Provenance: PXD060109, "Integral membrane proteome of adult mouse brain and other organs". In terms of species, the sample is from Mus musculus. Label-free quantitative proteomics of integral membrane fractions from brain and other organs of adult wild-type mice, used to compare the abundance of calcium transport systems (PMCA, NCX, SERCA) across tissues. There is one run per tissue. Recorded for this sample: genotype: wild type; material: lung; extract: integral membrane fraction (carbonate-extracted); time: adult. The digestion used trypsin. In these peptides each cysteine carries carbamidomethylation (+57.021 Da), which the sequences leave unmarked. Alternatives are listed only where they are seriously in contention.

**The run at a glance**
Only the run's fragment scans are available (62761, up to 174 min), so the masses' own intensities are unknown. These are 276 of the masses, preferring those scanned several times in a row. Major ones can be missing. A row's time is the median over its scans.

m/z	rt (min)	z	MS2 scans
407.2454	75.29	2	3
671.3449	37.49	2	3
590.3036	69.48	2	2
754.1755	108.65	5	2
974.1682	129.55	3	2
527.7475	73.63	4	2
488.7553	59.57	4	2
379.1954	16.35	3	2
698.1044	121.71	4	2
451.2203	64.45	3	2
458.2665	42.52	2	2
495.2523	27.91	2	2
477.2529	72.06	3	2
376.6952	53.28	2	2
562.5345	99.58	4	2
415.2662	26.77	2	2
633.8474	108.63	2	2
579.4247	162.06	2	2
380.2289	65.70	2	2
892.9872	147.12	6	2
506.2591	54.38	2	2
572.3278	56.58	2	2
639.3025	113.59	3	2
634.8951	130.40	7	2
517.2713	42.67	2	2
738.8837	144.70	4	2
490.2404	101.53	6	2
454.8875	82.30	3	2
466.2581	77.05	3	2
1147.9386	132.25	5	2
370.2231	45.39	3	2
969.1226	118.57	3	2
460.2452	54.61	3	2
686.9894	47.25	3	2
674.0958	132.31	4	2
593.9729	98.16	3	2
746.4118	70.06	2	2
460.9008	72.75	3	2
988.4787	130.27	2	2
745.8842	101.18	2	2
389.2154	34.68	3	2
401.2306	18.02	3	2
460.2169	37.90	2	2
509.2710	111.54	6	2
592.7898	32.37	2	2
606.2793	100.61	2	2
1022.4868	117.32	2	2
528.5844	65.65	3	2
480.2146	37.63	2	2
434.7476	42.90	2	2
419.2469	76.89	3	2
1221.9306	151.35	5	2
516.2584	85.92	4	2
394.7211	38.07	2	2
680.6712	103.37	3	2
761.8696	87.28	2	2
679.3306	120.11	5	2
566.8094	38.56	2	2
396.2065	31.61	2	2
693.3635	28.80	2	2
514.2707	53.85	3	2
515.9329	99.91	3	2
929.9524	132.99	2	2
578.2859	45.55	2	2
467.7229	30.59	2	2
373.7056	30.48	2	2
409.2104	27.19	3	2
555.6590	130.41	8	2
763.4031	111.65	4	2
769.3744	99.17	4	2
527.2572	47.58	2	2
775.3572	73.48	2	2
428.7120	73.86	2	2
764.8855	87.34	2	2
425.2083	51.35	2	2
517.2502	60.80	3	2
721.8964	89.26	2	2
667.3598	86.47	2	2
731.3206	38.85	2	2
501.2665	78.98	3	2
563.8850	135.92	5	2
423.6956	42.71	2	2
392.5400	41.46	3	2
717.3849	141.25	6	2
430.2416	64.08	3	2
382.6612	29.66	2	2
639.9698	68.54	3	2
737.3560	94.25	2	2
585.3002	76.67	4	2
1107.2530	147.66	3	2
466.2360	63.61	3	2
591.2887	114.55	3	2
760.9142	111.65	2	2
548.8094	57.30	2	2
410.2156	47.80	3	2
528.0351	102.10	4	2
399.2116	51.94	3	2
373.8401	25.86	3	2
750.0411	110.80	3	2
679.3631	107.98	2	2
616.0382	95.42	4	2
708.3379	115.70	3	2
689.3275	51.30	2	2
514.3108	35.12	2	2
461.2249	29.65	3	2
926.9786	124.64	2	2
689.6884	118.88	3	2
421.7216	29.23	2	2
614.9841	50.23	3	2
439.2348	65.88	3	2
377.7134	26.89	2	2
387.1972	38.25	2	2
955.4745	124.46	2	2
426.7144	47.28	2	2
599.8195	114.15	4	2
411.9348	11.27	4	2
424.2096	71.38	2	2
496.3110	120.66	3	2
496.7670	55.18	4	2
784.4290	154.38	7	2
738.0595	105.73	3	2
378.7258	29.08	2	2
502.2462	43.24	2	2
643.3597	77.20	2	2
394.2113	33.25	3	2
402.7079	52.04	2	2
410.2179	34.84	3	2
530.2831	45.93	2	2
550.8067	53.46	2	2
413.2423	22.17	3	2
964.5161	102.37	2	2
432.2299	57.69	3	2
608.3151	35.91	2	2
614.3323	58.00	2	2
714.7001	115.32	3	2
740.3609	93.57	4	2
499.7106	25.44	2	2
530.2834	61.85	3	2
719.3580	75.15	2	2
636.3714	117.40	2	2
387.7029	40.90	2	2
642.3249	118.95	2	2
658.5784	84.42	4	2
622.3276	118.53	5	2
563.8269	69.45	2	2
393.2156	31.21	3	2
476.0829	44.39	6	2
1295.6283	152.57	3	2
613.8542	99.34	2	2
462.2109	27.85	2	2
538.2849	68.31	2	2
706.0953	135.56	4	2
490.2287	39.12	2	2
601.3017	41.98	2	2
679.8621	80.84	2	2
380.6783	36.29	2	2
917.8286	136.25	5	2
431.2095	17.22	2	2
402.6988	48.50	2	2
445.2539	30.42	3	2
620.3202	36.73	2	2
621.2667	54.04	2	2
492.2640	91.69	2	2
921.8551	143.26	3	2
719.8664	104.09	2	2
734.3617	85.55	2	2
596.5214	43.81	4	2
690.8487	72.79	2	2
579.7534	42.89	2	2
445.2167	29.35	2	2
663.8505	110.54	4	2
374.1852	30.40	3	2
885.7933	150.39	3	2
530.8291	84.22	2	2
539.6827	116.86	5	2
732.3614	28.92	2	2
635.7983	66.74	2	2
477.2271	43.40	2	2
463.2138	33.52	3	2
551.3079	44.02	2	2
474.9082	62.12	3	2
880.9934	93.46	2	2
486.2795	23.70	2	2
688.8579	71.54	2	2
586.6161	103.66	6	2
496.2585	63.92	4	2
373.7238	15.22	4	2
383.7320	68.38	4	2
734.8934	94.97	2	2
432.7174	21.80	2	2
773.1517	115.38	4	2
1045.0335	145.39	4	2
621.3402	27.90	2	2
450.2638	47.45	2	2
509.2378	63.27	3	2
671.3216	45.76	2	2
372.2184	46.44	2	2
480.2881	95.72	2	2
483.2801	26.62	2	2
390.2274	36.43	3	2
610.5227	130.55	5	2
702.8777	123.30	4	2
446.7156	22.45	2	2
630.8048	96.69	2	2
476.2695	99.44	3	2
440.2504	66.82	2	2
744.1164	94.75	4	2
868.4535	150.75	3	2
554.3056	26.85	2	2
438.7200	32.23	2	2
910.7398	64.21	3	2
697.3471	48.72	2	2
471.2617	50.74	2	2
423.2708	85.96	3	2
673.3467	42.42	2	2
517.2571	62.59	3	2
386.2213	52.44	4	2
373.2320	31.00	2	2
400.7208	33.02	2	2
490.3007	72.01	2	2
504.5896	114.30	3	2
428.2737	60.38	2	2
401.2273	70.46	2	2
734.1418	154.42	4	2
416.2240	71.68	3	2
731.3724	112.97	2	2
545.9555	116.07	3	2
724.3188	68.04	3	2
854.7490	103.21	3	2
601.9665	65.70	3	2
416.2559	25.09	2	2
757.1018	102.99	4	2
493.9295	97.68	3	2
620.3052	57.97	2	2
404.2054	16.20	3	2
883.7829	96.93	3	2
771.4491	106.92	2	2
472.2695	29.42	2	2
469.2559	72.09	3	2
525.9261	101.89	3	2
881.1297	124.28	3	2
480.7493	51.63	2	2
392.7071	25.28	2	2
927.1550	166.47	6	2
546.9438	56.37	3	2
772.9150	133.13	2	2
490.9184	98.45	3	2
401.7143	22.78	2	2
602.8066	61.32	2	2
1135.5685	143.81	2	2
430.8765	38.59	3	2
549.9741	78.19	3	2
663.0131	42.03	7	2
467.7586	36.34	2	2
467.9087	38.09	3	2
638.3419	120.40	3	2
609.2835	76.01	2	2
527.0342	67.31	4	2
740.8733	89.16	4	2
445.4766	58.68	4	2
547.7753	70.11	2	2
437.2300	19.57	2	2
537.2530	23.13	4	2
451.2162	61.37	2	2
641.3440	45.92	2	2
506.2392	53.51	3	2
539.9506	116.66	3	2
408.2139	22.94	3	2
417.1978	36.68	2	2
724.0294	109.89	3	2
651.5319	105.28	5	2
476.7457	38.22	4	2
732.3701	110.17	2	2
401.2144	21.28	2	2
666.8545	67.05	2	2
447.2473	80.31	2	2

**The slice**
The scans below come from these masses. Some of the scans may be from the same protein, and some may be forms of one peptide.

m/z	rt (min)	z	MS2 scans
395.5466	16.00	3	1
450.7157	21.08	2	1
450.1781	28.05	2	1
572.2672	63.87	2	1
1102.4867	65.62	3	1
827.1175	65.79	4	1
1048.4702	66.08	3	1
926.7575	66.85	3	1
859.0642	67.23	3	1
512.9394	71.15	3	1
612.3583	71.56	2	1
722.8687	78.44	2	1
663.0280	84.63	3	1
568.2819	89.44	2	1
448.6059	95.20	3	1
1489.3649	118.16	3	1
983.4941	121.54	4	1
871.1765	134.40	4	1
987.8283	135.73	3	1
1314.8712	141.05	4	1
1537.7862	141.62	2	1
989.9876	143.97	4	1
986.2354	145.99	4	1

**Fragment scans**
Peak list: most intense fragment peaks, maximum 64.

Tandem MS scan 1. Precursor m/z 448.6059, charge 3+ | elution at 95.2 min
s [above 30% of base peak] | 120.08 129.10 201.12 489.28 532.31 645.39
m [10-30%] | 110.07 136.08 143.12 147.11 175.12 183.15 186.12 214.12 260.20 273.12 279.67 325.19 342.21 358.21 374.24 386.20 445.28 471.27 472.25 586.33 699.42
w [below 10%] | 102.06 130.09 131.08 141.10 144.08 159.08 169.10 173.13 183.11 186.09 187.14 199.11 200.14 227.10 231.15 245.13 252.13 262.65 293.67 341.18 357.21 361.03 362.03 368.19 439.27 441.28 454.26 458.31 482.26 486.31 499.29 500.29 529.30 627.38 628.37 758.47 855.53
Possible sequences:
#1 NVKFPILSANIK	very strong, 99%
Protein: 5'-nucleotidase (Nt5e, Q61503)
Explained peaks: 120.08 is imm. F, 129.10 is y1-H2O, 130.09 is y1-NH3, 131.08 is int SA-CO, 147.11 is y1, 159.08 is int SA, 173.13 is int LS-CO, 183.11 is int LS-H2O, 186.09 is int AN, 186.12 is a2, 201.12 is int LS, 214.12 is b2, 245.13 is int FP, 260.20 is y2, 273.12 is int SAN, 293.67 is b5^2, 325.19 is b3-NH3, 342.21 is b3, 357.21 is y3-NH3, 374.24 is y3, 386.20 is int LSAN, 445.28 is y4, 471.27 is b4-H2O, 472.25 is b4-NH3, 486.31 is int KFPI, 489.28 is b4, 532.31 is y5, 586.33 is b5, 627.38 is y6-H2O, 628.37 is y6-NH3, 645.39 is y6, 699.42 is b6, 758.47 is y7, 855.53 is y8

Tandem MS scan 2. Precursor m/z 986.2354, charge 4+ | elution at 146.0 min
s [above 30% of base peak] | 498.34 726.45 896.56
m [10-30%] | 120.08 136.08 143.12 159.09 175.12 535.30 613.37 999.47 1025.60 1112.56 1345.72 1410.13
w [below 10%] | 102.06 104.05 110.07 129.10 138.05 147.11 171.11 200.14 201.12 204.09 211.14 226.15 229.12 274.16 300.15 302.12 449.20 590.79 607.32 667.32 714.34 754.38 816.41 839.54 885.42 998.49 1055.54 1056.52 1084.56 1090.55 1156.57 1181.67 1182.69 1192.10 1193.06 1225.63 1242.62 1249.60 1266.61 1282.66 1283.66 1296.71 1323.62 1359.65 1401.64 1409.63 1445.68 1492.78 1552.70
Possible sequences:
#1 GLEVAHFMNILGYDAMALGNHEFDN(+0.98)GVEGLIDPLLR	strong, 95%
Protein: 5'-nucleotidase (Nt5e, Q61503)
Explained peaks: 102.06 is imm. E, 104.05 is imm. M, 110.07 is imm. H, 120.08 is imm. F, 136.08 is imm. Y, 143.12 is a2, 171.11 is b2, 175.12 is y1, 201.12 is int EV-CO, 211.14 is int PL, 229.12 is int EV, 300.15 is b3, 449.20 is int LGYD, 498.34 is y4, 607.32 is b6, 613.37 is y5, 726.45 is y6, 754.38 is b7, 816.41 is b15^2, 839.54 is y7, 885.42 is b8, 896.56 is y8, 998.49 is y18^2, 999.47 is b9, 1025.60 is y9, 1084.56 is a10, 1090.55 is y20^2, 1112.56 is b10, 1181.67 is y11, 1225.63 is b11, 1282.66 is b12, 1283.66 is b12 M+1, 1296.71 is y12, 1323.62 is b24^2, 1409.63 is b26^2, 1410.13 is b26^2 M+1

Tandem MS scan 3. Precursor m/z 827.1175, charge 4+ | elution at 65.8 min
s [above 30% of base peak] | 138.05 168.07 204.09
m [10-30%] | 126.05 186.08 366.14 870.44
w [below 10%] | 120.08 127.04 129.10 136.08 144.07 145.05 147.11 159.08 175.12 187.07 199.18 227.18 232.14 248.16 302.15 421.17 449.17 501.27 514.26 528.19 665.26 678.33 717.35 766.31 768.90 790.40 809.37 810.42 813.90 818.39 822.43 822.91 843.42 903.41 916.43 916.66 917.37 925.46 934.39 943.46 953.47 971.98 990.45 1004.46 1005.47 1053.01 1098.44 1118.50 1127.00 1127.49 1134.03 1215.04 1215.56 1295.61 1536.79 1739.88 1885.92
Possible sequences:
#1 IKLDN(+1768.64)YSTQELGR	strong, 90%
Protein: 5'-nucleotidase (Nt5e, Q61503)
Explained peaks: 136.08 is imm. Y, 138.05 is HexNAc fragment, 144.07 is HexNAc fragment, 168.07 is HexNAc-2H2O, 175.12 is y1, 186.08 is HexNAc-H2O, 204.09 is HexNAc, 232.14 is y2, 366.14 is HexHexNAc, 528.19 is Hex2HexNAc, 768.90 is Y0^2, 790.40 is y7, 870.44 is Y1^2, 943.46 is Y1+Fuc^2, 953.47 is y8, 971.98 is Y2^2, 1053.01 is Y3^2, 1134.03 is Y4^2, 1295.61 is y11, 1536.79 is Y0, 1739.88 is Y1, 1885.92 is Y1+Fuc

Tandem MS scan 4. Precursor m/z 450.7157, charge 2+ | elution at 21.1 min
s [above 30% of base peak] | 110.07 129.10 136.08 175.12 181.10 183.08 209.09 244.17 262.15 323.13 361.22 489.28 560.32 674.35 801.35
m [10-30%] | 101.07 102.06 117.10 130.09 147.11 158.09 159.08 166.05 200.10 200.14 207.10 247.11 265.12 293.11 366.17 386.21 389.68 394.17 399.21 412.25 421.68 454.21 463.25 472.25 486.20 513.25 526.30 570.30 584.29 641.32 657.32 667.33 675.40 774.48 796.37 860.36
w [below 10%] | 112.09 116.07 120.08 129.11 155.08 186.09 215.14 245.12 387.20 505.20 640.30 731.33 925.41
Possible sequences:
#1 VCDNPAPK	strong, 90%
Protein: Properdin (Cfp, P11680)
Explained peaks: 129.10 is y1-H2O, 130.09 is y1-NH3, 147.11 is y1, 244.17 is y2, 412.25 is y4, 526.30 is y5, 641.32 is y6, 801.35 is y7

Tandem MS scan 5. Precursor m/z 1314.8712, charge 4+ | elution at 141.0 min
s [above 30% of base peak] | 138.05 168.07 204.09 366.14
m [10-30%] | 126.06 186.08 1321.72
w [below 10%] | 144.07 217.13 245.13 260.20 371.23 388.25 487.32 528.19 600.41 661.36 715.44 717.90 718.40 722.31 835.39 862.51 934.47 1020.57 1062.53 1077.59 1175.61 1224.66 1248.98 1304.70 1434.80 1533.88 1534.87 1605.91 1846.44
Possible sequences: none found

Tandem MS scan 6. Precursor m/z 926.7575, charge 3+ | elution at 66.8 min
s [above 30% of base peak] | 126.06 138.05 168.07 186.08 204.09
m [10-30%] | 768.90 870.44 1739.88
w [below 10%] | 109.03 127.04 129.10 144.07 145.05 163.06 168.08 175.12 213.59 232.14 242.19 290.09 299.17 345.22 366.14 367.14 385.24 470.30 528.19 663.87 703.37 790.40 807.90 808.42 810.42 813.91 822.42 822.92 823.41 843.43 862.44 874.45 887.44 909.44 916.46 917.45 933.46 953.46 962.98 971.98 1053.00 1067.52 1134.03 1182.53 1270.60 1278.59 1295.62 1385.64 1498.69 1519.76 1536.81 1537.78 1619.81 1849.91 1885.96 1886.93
Possible sequences:
#1 IKLDN(+1241.45)YSTQELGR	strong, 90%
Protein: 5'-nucleotidase (Nt5e, Q61503)
Explained peaks: 138.05 is HexNAc fragment, 144.07 is HexNAc fragment, 168.07 is HexNAc-2H2O, 175.12 is y1, 186.08 is HexNAc-H2O, 204.09 is HexNAc, 232.14 is y2, 242.19 is b2, 345.22 is y3, 366.14 is HexHexNAc, 470.30 is b4, 528.19 is Hex2HexNAc, 703.37 is y6, 768.90 is Y0^2, 790.40 is y7, 870.44 is Y1^2, 953.46 is y8, 971.98 is Y2^2, 1053.00 is Y3^2, 1134.03 is Y4^2, 1182.53 is y10, 1278.59 is y11-NH3, 1295.62 is y11, 1536.81 is Y0, 1739.88 is Y1

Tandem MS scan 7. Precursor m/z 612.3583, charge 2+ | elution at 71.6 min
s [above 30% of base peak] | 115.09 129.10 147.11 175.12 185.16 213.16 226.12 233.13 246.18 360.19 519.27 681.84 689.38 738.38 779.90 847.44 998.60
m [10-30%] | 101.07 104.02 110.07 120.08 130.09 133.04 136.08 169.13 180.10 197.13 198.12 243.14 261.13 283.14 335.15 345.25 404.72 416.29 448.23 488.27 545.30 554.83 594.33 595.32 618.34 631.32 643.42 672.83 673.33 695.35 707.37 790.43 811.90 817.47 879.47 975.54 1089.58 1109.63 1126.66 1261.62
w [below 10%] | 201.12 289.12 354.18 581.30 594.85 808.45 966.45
Possible sequences:
#1 PQGGLQNIAVVK	very strong, 99%
Protein: H-2 class II histocompatibility antigen, A-B alpha chain (H2-Aa, P14434)
Explained peaks: 101.07 is imm. Q, 129.10 is y1-H2O, 130.09 is y1-NH3, 147.11 is y1, 198.12 is a2, 226.12 is b2, 246.18 is y2, 283.14 is b3, 345.25 is y3, 416.29 is y4, 581.30 is b6, 643.42 is y6, 695.35 is b7, 790.43 is b8-H2O, 879.47 is b9, 998.60 is y10, 1109.63 is y11-NH3, 1126.66 is y11

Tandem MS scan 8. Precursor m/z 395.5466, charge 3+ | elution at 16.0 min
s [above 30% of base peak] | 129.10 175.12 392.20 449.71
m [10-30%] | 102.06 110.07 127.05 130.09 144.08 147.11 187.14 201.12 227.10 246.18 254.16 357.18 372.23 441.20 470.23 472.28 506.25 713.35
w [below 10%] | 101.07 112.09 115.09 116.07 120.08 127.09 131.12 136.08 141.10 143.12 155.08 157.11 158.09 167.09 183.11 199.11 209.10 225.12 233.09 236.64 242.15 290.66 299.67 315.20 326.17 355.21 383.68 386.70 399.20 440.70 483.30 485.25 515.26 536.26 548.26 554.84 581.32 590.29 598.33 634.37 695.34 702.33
Possible sequences:
#1 RPTKDDPEVK	very strong, 99%
Protein: Cdc42-interacting protein 4 (Trip10, Q8CJ53)
Explained peaks: 102.06 is imm. E, 112.09 is imm. R-NH3, 129.10 is y1-H2O, 130.09 is y1-NH3, 147.11 is y1, 236.64 is y4^2, 246.18 is y2, 254.16 is b2, 290.66 is b5-H2O^2, 299.67 is b5^2, 326.17 is int PEV, 355.21 is b3, 357.18 is b6^2, 441.20 is int DPEV, 470.23 is b8^2, 472.28 is y4, 483.30 is b4, 506.25 is y9-NH3^2, 598.33 is b5, 695.34 is b6-H2O, 702.33 is y6, 713.35 is b6

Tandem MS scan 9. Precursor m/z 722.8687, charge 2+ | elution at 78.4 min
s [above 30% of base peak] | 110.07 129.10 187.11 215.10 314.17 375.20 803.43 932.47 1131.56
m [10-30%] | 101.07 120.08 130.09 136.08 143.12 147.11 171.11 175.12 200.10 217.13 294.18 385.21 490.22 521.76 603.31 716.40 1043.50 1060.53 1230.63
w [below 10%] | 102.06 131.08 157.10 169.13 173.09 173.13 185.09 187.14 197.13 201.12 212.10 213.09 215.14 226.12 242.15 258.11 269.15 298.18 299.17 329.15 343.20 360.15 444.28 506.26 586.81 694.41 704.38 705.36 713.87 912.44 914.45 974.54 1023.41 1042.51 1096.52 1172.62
Possible sequences:
#1 DVVAQESLLDGGNK	very strong, 99%
Protein: Agrin (Agrn, M0QWP1)
Explained peaks: 101.07 is imm. Q, 102.06 is imm. E, 129.10 is y1-H2O, 130.09 is y1-NH3, 143.12 is int VA-CO, 147.11 is y1, 171.11 is int VA, 173.13 is int SL-CO, 187.11 is a2, 200.10 is int AQ, 201.12 is int SL, 215.10 is b2, 258.11 is int QE, 299.17 is int VAQ, 314.17 is b3, 329.15 is int AQE, 375.20 is y4, 385.21 is b4, 490.22 is y5, 521.76 is y10-H2O^2, 603.31 is y6, 713.87 is prec-H2O^2, 716.40 is y7, 803.43 is y8, 914.45 is y9-H2O, 932.47 is y9, 1042.51 is y10-H2O, 1043.50 is y10-NH3, 1060.53 is y10, 1131.56 is y11, 1230.63 is y12

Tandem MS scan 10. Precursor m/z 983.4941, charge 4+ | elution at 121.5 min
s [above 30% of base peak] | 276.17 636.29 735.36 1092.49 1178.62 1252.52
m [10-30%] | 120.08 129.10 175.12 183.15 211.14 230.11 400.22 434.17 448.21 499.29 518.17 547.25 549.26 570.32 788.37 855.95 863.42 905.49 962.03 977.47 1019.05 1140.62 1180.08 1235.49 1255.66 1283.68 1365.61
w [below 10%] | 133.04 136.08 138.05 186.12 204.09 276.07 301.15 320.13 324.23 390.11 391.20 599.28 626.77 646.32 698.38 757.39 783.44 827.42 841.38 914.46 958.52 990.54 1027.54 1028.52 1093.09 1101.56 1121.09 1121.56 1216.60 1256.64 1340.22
Possible sequences:
#1 GKDVVAQESLLDGGNKVVIGGFGDPLICDNQVSTGDTR	very strong, 99%
Protein: Agrin (Agrn, M0QWP1)
Explained peaks: 120.08 is imm. F, 133.04 is imm. C(cam), 175.12 is y1, 183.15 is int PL-CO, 186.12 is b2, 211.14 is int PL, 276.07 is int CD, 276.17 is y2, 301.15 is b3, 320.13 is int FGD, 324.23 is int PLI, 390.11 is int CDN, 391.20 is y3, 400.22 is b4, 448.21 is y4, 499.29 is b5, 518.17 is int CDNQ, 549.26 is y5, 570.32 is b6, 599.28 is int PLICD, 626.77 is y11^2, 636.29 is y6, 698.38 is b7, 735.36 is y7, 788.37 is y14^2, 827.42 is b8, 855.95 is b17^2, 863.42 is y8, 905.49 is b18^2, 914.46 is b9, 962.03 is b19^2, 977.47 is y9, 990.54 is b20^2, 1019.05 is b21^2, 1027.54 is b10, 1092.49 is y10, 1121.09 is b23^2, 1140.62 is b11, 1178.62 is b24^2, 1235.49 is y11-NH3, 1252.52 is y11, 1255.66 is b12, 1283.68 is b26^2, 1340.22 is b27^2, 1365.61 is y12

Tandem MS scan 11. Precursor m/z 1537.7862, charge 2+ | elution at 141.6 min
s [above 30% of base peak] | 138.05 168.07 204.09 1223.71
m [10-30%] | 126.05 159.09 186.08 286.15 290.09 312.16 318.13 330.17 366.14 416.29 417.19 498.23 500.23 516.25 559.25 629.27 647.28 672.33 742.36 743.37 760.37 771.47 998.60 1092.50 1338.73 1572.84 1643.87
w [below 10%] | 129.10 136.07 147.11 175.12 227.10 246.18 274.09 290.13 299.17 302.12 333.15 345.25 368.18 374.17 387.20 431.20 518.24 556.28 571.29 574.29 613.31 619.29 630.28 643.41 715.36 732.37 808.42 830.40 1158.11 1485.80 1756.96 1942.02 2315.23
Compared with scan 7, the neutral mass is about 1850.86 Da heavier. The peaks in common include that scan's y1, y2, y3, y4, y6 and y10.
Possible sequences:
#1 ETVWMLPEFGQLASFDPQGGLQNIAVVK	very strong, 99%
Protein: H-2 class II histocompatibility antigen, A-B alpha chain (H2-Aa, P14434)
Explained peaks: 129.10 is y1-H2O, 147.11 is y1, 159.09 is imm. W, 227.10 is int PE, 246.18 is y2, 286.15 is int VW, 290.13 is int WM-CO, 299.17 is int GQL, 312.16 is b3-H2O, 318.13 is int WM, 330.17 is b3, 333.15 is int FGQ, 345.25 is y3, 374.17 is int PEF, 387.20 is int TVW, 416.29 is y4, 417.19 is int VWM, 498.23 is b4-H2O, 516.25 is b4, 559.25 is int PEFGQ, 619.29 is a5, 629.27 is b5-H2O, 643.41 is y6, 647.28 is b5, 672.33 is int PEFGQL, 732.37 is a6, 742.36 is b6-H2O, 760.37 is b6, 771.47 is y7, 998.60 is y10, 1158.11 is y22^2, 1223.71 is y12, 1338.73 is y13, 1485.80 is y14, 1572.84 is y15, 1643.87 is y16, 1756.96 is y17, 1942.02 is y19, 2315.23 is y22

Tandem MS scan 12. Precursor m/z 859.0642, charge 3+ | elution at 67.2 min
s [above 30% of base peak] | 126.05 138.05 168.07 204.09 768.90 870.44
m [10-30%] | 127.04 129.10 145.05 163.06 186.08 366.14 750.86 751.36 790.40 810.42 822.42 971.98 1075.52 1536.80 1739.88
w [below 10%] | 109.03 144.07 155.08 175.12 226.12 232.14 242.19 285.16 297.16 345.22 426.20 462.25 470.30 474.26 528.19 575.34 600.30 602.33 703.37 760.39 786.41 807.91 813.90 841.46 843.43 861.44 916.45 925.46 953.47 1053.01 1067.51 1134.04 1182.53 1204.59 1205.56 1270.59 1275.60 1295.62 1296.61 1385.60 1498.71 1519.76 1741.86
Possible sequences:
#1 IKLDN(+1038.38)YSTQELGR	strong, 90%
Protein: 5'-nucleotidase (Nt5e, Q61503)
Explained peaks: 138.05 is HexNAc fragment, 144.07 is HexNAc fragment, 168.07 is HexNAc-2H2O, 175.12 is y1, 186.08 is HexNAc-H2O, 204.09 is HexNAc, 232.14 is y2, 242.19 is b2, 345.22 is y3, 366.14 is HexHexNAc, 470.30 is b4, 474.26 is y4, 528.19 is Hex2HexNAc, 602.33 is y5, 703.37 is y6, 768.90 is Y0^2, 790.40 is y7, 870.44 is Y1^2, 953.47 is y8, 971.98 is Y2^2, 1053.01 is Y3^2, 1067.51 is y9, 1134.04 is Y4^2, 1182.53 is y10, 1295.62 is y11, 1536.80 is Y0, 1739.88 is Y1

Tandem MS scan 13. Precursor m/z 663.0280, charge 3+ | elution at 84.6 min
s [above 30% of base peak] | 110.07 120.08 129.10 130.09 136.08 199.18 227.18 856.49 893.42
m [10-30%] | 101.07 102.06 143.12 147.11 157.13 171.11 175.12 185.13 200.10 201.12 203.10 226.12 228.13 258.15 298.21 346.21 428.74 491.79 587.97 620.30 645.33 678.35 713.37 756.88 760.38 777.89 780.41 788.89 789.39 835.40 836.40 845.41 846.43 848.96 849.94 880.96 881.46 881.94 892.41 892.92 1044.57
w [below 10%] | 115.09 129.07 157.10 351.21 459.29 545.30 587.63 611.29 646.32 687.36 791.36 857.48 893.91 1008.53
Possible sequences:
#1 IIALGHSGFEM(+15.99)DKLIAQK	strong, 90%
Protein: 5'-nucleotidase (Nt5e, Q61503)
Explained peaks: 101.07 is imm. Q, 102.06 is imm. E, 110.07 is imm. H, 120.08 is imm. F, 129.10 is y1-H2O, 130.09 is y1-NH3, 147.11 is y1, 199.18 is a2, 227.18 is b2, 258.15 is y2-NH3, 298.21 is b3, 346.21 is y3, 459.29 is y4, 587.63 is y16^3, 587.97 is y16^3 M+1, 760.38 is y13^2, 788.89 is y14^2, 789.39 is y14^2 M+1, 848.96 is y16-CH4SO^2, 880.96 is y16^2, 881.46 is y16^2 M+1

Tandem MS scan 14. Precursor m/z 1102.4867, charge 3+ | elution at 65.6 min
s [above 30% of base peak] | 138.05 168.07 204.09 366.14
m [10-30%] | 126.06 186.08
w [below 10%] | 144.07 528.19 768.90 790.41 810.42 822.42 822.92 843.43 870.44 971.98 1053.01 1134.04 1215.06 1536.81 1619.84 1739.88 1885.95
Possible sequences: unidentified

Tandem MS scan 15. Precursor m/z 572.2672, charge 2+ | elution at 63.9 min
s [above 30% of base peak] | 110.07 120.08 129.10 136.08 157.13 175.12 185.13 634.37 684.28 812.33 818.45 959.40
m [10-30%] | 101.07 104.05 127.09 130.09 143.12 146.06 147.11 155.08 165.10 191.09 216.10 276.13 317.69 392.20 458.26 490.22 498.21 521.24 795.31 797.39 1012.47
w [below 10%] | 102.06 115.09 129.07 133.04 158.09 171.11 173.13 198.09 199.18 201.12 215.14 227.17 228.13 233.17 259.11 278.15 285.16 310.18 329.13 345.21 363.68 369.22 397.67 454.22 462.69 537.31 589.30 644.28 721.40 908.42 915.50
Possible sequences:
#1 AIFQGEYCR	very strong, 99%
Protein: Tubulointerstitial nephritis antigen-like (Tinag, Q9WUR0)
Explained peaks: 101.07 is imm. Q, 102.06 is imm. E, 120.08 is imm. F, 133.04 is imm. C(cam), 136.08 is imm. Y, 157.13 is a2, 158.09 is y1-NH3, 175.12 is y1, 185.13 is b2, 276.13 is int FQ, 397.67 is y6-H2O^2, 498.21 is y3, 684.28 is y5, 795.31 is y6-NH3, 812.33 is y6, 959.40 is y7

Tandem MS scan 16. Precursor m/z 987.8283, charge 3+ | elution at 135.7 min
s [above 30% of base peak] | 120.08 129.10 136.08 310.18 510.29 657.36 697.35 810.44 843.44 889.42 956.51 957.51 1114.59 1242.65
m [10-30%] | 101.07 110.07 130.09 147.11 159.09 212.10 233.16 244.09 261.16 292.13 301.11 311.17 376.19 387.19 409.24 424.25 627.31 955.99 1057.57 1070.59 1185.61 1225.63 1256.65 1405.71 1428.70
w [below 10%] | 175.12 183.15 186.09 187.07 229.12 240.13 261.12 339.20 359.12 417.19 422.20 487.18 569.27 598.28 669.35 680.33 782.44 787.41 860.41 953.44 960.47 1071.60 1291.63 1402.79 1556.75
Possible sequences:
#1 KEEPNVLFLDAGDQYQGTIWFTVYK	very strong, 99%
Protein: 5'-nucleotidase (Nt5e, Q61503)
Explained peaks: 101.07 is imm. Q, 120.08 is imm. F, 129.10 is y1-H2O, 130.09 is y1-NH3, 136.08 is imm. Y, 147.11 is y1, 159.09 is imm. W, 186.09 is int QG, 187.07 is int DA, 212.10 is int PN, 229.12 is int LD, 233.16 is int LF-CO, 240.13 is b2-H2O, 244.09 is int DQ, 261.16 is int LF, 292.13 is int QY, 301.11 is int GDQ, 310.18 is y2, 311.17 is int PNV, 359.12 is int DAGD, 376.19 is int FLD, 387.19 is b3, 409.24 is y3, 424.25 is int PNVL, 510.29 is y4, 598.28 is b5, 657.36 is y5, 669.35 is a6, 680.33 is b6-NH3, 697.35 is b6, 782.44 is a7, 810.44 is b7, 843.44 is y6, 860.41 is b15^2, 957.51 is b8, 1057.57 is y8, 1070.59 is b9, 1114.59 is y9, 1185.61 is b10, 1225.63 is y10-NH3, 1242.65 is y10, 1256.65 is b11, 1405.71 is y11, 1428.70 is b13, 1556.75 is b14

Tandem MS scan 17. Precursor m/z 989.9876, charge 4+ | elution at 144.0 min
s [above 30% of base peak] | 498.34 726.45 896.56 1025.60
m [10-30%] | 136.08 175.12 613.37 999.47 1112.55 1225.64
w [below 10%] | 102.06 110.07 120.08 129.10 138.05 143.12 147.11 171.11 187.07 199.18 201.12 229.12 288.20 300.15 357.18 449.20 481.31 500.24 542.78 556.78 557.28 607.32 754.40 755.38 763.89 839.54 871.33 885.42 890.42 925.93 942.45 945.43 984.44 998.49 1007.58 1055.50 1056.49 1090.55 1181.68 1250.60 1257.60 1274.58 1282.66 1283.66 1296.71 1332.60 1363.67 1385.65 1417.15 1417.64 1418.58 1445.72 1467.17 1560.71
Relative to scan 2, the neutral mass is about 15.01 Da heavier. Recurring here: scan 2's y1, y4, y5, y6, y7, y8, y9 and y11. Shifted by that mass, divided by the ion's charge: that scan's b26^2 to 1417.15.
Possible sequences:
#1 GLEVAHFMNILGYDAM(+15.99)ALGNHEFDNGVEGLIDPLLR	very strong, 99%
Protein: 5'-nucleotidase (Nt5e, Q61503)
Explained peaks: 102.06 is imm. E, 110.07 is imm. H, 120.08 is imm. F, 136.08 is imm. Y, 143.12 is a2, 171.11 is b2, 175.12 is y1, 187.07 is int DA, 201.12 is int EV-CO, 229.12 is int EV, 288.20 is y2, 300.15 is b3, 449.20 is int LGYD, 481.31 is y4-NH3, 498.34 is y4, 500.24 is b9^2, 556.78 is b10^2, 557.28 is b10^2 M+1, 607.32 is b6, 613.37 is y5, 726.45 is y6, 754.40 is b7, 839.54 is y7, 885.42 is b8, 896.56 is y8, 999.47 is b9, 1007.58 is y9-H2O, 1025.60 is y9, 1112.55 is b10, 1181.68 is y11, 1225.64 is b11, 1282.66 is b12, 1283.66 is b12 M+1, 1417.15 is b26^2, 1417.64 is b26^2 M+1, 1445.72 is b13

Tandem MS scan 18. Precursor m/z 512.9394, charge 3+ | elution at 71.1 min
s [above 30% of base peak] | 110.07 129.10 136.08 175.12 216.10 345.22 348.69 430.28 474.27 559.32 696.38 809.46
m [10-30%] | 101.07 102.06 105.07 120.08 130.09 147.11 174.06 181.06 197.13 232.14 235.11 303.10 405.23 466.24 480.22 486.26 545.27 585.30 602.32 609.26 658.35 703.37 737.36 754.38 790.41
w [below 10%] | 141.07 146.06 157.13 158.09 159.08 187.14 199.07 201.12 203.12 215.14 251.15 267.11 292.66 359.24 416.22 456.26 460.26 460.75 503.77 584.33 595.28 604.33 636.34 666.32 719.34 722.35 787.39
Possible sequences:
#1 IKLDNYSTQELGR	very strong, 99%
Protein: 5'-nucleotidase (Nt5e, Q61503)
Explained peaks: 101.07 is imm. Q, 102.06 is imm. E, 136.08 is imm. Y, 158.09 is y1-NH3, 175.12 is y1, 232.14 is y2, 292.66 is y5-H2O^2, 345.22 is y3, 456.26 is y4-H2O, 474.27 is y4, 585.30 is y5-NH3, 602.32 is y5, 703.37 is y6, 790.41 is y7

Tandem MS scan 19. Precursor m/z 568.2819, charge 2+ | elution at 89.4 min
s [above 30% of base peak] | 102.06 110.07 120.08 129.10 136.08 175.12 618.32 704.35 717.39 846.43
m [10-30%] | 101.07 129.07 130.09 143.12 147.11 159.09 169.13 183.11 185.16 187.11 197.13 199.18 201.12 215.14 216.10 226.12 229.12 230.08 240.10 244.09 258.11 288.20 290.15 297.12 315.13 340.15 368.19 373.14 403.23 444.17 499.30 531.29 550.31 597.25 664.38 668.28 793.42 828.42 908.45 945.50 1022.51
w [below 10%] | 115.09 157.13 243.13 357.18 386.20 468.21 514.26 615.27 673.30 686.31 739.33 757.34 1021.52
Possible sequences: unidentified

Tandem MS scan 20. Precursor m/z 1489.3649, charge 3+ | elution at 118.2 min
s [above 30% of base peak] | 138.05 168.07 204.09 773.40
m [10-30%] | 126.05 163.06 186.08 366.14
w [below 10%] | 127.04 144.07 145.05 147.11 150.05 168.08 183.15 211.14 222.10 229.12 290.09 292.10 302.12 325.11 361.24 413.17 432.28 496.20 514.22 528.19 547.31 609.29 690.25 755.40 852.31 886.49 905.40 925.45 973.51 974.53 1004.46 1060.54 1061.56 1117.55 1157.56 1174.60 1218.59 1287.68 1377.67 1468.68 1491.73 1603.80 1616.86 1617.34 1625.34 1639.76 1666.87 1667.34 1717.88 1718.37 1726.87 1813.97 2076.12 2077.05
Possible sequences:
#1 VEFDDKGNVITSYGNPILLN(+1216.42)SSIPEDATIK	strong, 90%
Protein: 5'-nucleotidase (Nt5e, Q61503)
Explained peaks: 138.05 is HexNAc fragment, 144.07 is HexNAc fragment, 147.11 is y1, 168.07 is HexNAc-2H2O, 183.15 is int PI-CO, 186.08 is HexNAc-H2O, 204.09 is HexNAc, 211.14 is int PI, 229.12 is b2, 361.24 is y3, 366.14 is HexHexNAc, 413.17 is int PEDA, 432.28 is y4, 528.19 is Hex2HexNAc, 547.31 is y5, 755.40 is y7-H2O, 773.40 is y7, 886.49 is y8, 905.40 is b8, 925.45 is b17^2, 973.51 is y9, 1004.46 is b9, 1060.54 is y10, 1117.55 is b10, 1157.56 is y11-NH3, 1174.60 is y11, 1218.59 is b11, 1287.68 is y12, 1468.68 is b13, 1625.34 is Y0^2, 1639.76 is b15, 1726.87 is Y1^2

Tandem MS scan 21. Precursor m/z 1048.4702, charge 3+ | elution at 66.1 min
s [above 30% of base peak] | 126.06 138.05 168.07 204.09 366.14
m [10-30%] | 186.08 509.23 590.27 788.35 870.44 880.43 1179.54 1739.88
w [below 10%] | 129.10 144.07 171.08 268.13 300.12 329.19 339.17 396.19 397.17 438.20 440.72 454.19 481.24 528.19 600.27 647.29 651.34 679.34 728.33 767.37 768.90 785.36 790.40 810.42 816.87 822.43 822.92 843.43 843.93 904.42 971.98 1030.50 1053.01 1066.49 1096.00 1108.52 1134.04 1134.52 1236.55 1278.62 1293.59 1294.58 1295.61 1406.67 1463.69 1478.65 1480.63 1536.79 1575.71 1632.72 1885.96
Possible sequences: unassigned

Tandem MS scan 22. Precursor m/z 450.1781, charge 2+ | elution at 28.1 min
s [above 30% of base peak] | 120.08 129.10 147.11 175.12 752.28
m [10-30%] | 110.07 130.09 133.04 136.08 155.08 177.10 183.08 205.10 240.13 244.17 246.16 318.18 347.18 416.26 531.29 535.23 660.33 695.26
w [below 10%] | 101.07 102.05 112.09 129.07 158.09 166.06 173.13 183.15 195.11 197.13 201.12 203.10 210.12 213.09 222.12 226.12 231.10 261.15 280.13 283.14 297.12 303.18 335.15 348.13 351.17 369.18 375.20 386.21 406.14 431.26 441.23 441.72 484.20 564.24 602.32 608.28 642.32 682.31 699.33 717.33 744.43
Possible sequences:
#1 FGCCEAR	very strong, 99%
Protein: Tubulointerstitial nephritis antigen-like (Tinag, Q9WUR0)
Explained peaks: 102.05 is imm. E, 112.09 is imm. R-NH3, 120.08 is imm. F, 133.04 is imm. C(cam), 158.09 is y1-NH3, 175.12 is y1, 177.10 is a2, 205.10 is b2, 246.16 is y2, 348.13 is y5^2, 375.20 is y3, 535.23 is y4, 695.26 is y5, 752.28 is y6

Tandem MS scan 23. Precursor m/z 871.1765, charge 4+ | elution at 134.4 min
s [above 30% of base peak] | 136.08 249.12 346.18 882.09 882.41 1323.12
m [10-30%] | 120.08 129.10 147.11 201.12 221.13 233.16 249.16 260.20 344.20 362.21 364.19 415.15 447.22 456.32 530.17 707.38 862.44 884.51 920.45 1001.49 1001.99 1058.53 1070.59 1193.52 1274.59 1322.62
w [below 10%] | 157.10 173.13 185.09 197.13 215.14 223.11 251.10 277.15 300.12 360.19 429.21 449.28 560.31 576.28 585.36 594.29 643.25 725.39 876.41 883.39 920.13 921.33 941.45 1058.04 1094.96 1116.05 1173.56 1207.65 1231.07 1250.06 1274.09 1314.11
Possible sequences:
#1 LSYLTFIPSDDDIYDCKVEHWGLEEPVLK	very strong, 99%
Protein: H-2 class II histocompatibility antigen, A-B alpha chain (H2-Aa, P14434) (or a close relative)
Explained peaks: 120.08 is imm. F, 129.10 is y1-H2O, 136.08 is imm. Y, 147.11 is y1, 157.10 is int PS-CO, 173.13 is a2, 185.09 is int PS, 197.13 is int PV, 201.12 is b2, 215.14 is int LT, 221.13 is int TF-CO, 223.11 is int SY-CO, 249.12 is int TF, 249.16 is int YL-CO, 251.10 is int SY, 260.20 is y2, 277.15 is int YL, 300.12 is int PSD, 344.20 is int LTF-H2O, 346.18 is b3-H2O, 362.21 is int LTF, 364.19 is b3, 415.15 is int PSDD, 456.32 is y4, 530.17 is int PSDDD, 560.31 is b5-H2O, 585.36 is y5, 643.25 is int PSDDDI, 707.38 is b6-H2O, 725.39 is b6, 862.44 is y14^2, 884.51 is y8, 1001.49 is y16^2, 1001.99 is y16^2 M+1, 1058.04 is y17^2, 1058.53 is y17^2 M+1, 1070.59 is y9, 1207.65 is y10, 1274.09 is y21^2, 1274.59 is y21^2 M+1, 1314.11 is y22-NH3^2, 1322.62 is y22^2, 1323.12 is y22^2 M+1

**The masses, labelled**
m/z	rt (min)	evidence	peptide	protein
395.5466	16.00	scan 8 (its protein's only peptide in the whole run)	RPTKDDPEVK	Trip10 (rests on one peptide)
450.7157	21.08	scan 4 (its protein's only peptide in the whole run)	VCDNPAPK	Cfp (rests on one peptide)
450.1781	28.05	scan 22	FGCCEAR	Tinag
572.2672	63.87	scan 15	AIFQGEYCR	Tinag
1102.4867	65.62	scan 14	no label	-
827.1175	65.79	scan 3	IKLDN(+1768.64)YSTQELGR	Nt5e
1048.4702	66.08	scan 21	no label	-
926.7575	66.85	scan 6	IKLDN(+1241.45)YSTQELGR	Nt5e
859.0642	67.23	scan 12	IKLDN(+1038.38)YSTQELGR	Nt5e
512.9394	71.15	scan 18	IKLDNYSTQELGR	Nt5e
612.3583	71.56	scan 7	PQGGLQNIAVVK	H2-Aa
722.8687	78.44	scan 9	DVVAQESLLDGGNK	Agrn
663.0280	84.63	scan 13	IIALGHSGFEM(+15.99)DKLIAQK	Nt5e
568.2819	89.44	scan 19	no label	-
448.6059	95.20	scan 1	NVKFPILSANIK	Nt5e
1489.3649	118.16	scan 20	VEFDDKGNVITSYGNPILLN(+1216.42)SSIPEDATIK	Nt5e
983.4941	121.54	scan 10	GKDVVAQESLLDGGNKVVIGGFGDPLICDNQVSTGDTR	Agrn
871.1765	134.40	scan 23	LSYLTFIPSDDDIYDCKVEHWGLEEPVLK	H2-Aa (or a close relative)
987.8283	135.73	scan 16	KEEPNVLFLDAGDQYQGTIWFTVYK	Nt5e
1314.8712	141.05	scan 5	no label	-
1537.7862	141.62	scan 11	ETVWMLPEFGQLASFDPQGGLQNIAVVK	H2-Aa
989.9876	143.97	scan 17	GLEVAHFMNILGYDAM(+15.99)ALGNHEFDNGVEGLIDPLLR	Nt5e
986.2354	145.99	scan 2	GLEVAHFMNILGYDAMALGNHEFDN(+0.98)GVEGLIDPLLR	Nt5e

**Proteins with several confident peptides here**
- Scans 1, 2, 3, 6, 12, 13, 16, 17, 18 and 20: 6 peptides of 5'-nucleotidase (Nt5e, Q61503). These scans cover residues 75-147, 217-234, 294-323 and 331-343 of its 576 residues.
- Scans 7, 11 and 23: 3 peptides of H-2 class II histocompatibility antigen, A-B alpha chain (H2-Aa, P14434). These scans cover residues 67-94 and 175-203 of its 256 residues. 1 of the peptides could also come from a close relative.
- Scans 9 and 10: 2 peptides of Agrin (Agrn, M0QWP1). These scans cover residues 78-115 of its 2034 residues.
- Scans 15 and 22: 2 peptides of Tubulointerstitial nephritis antigen-like (Tinag, Q9WUR0). These scans cover residues 49-57 and 59-65 of its 475 residues.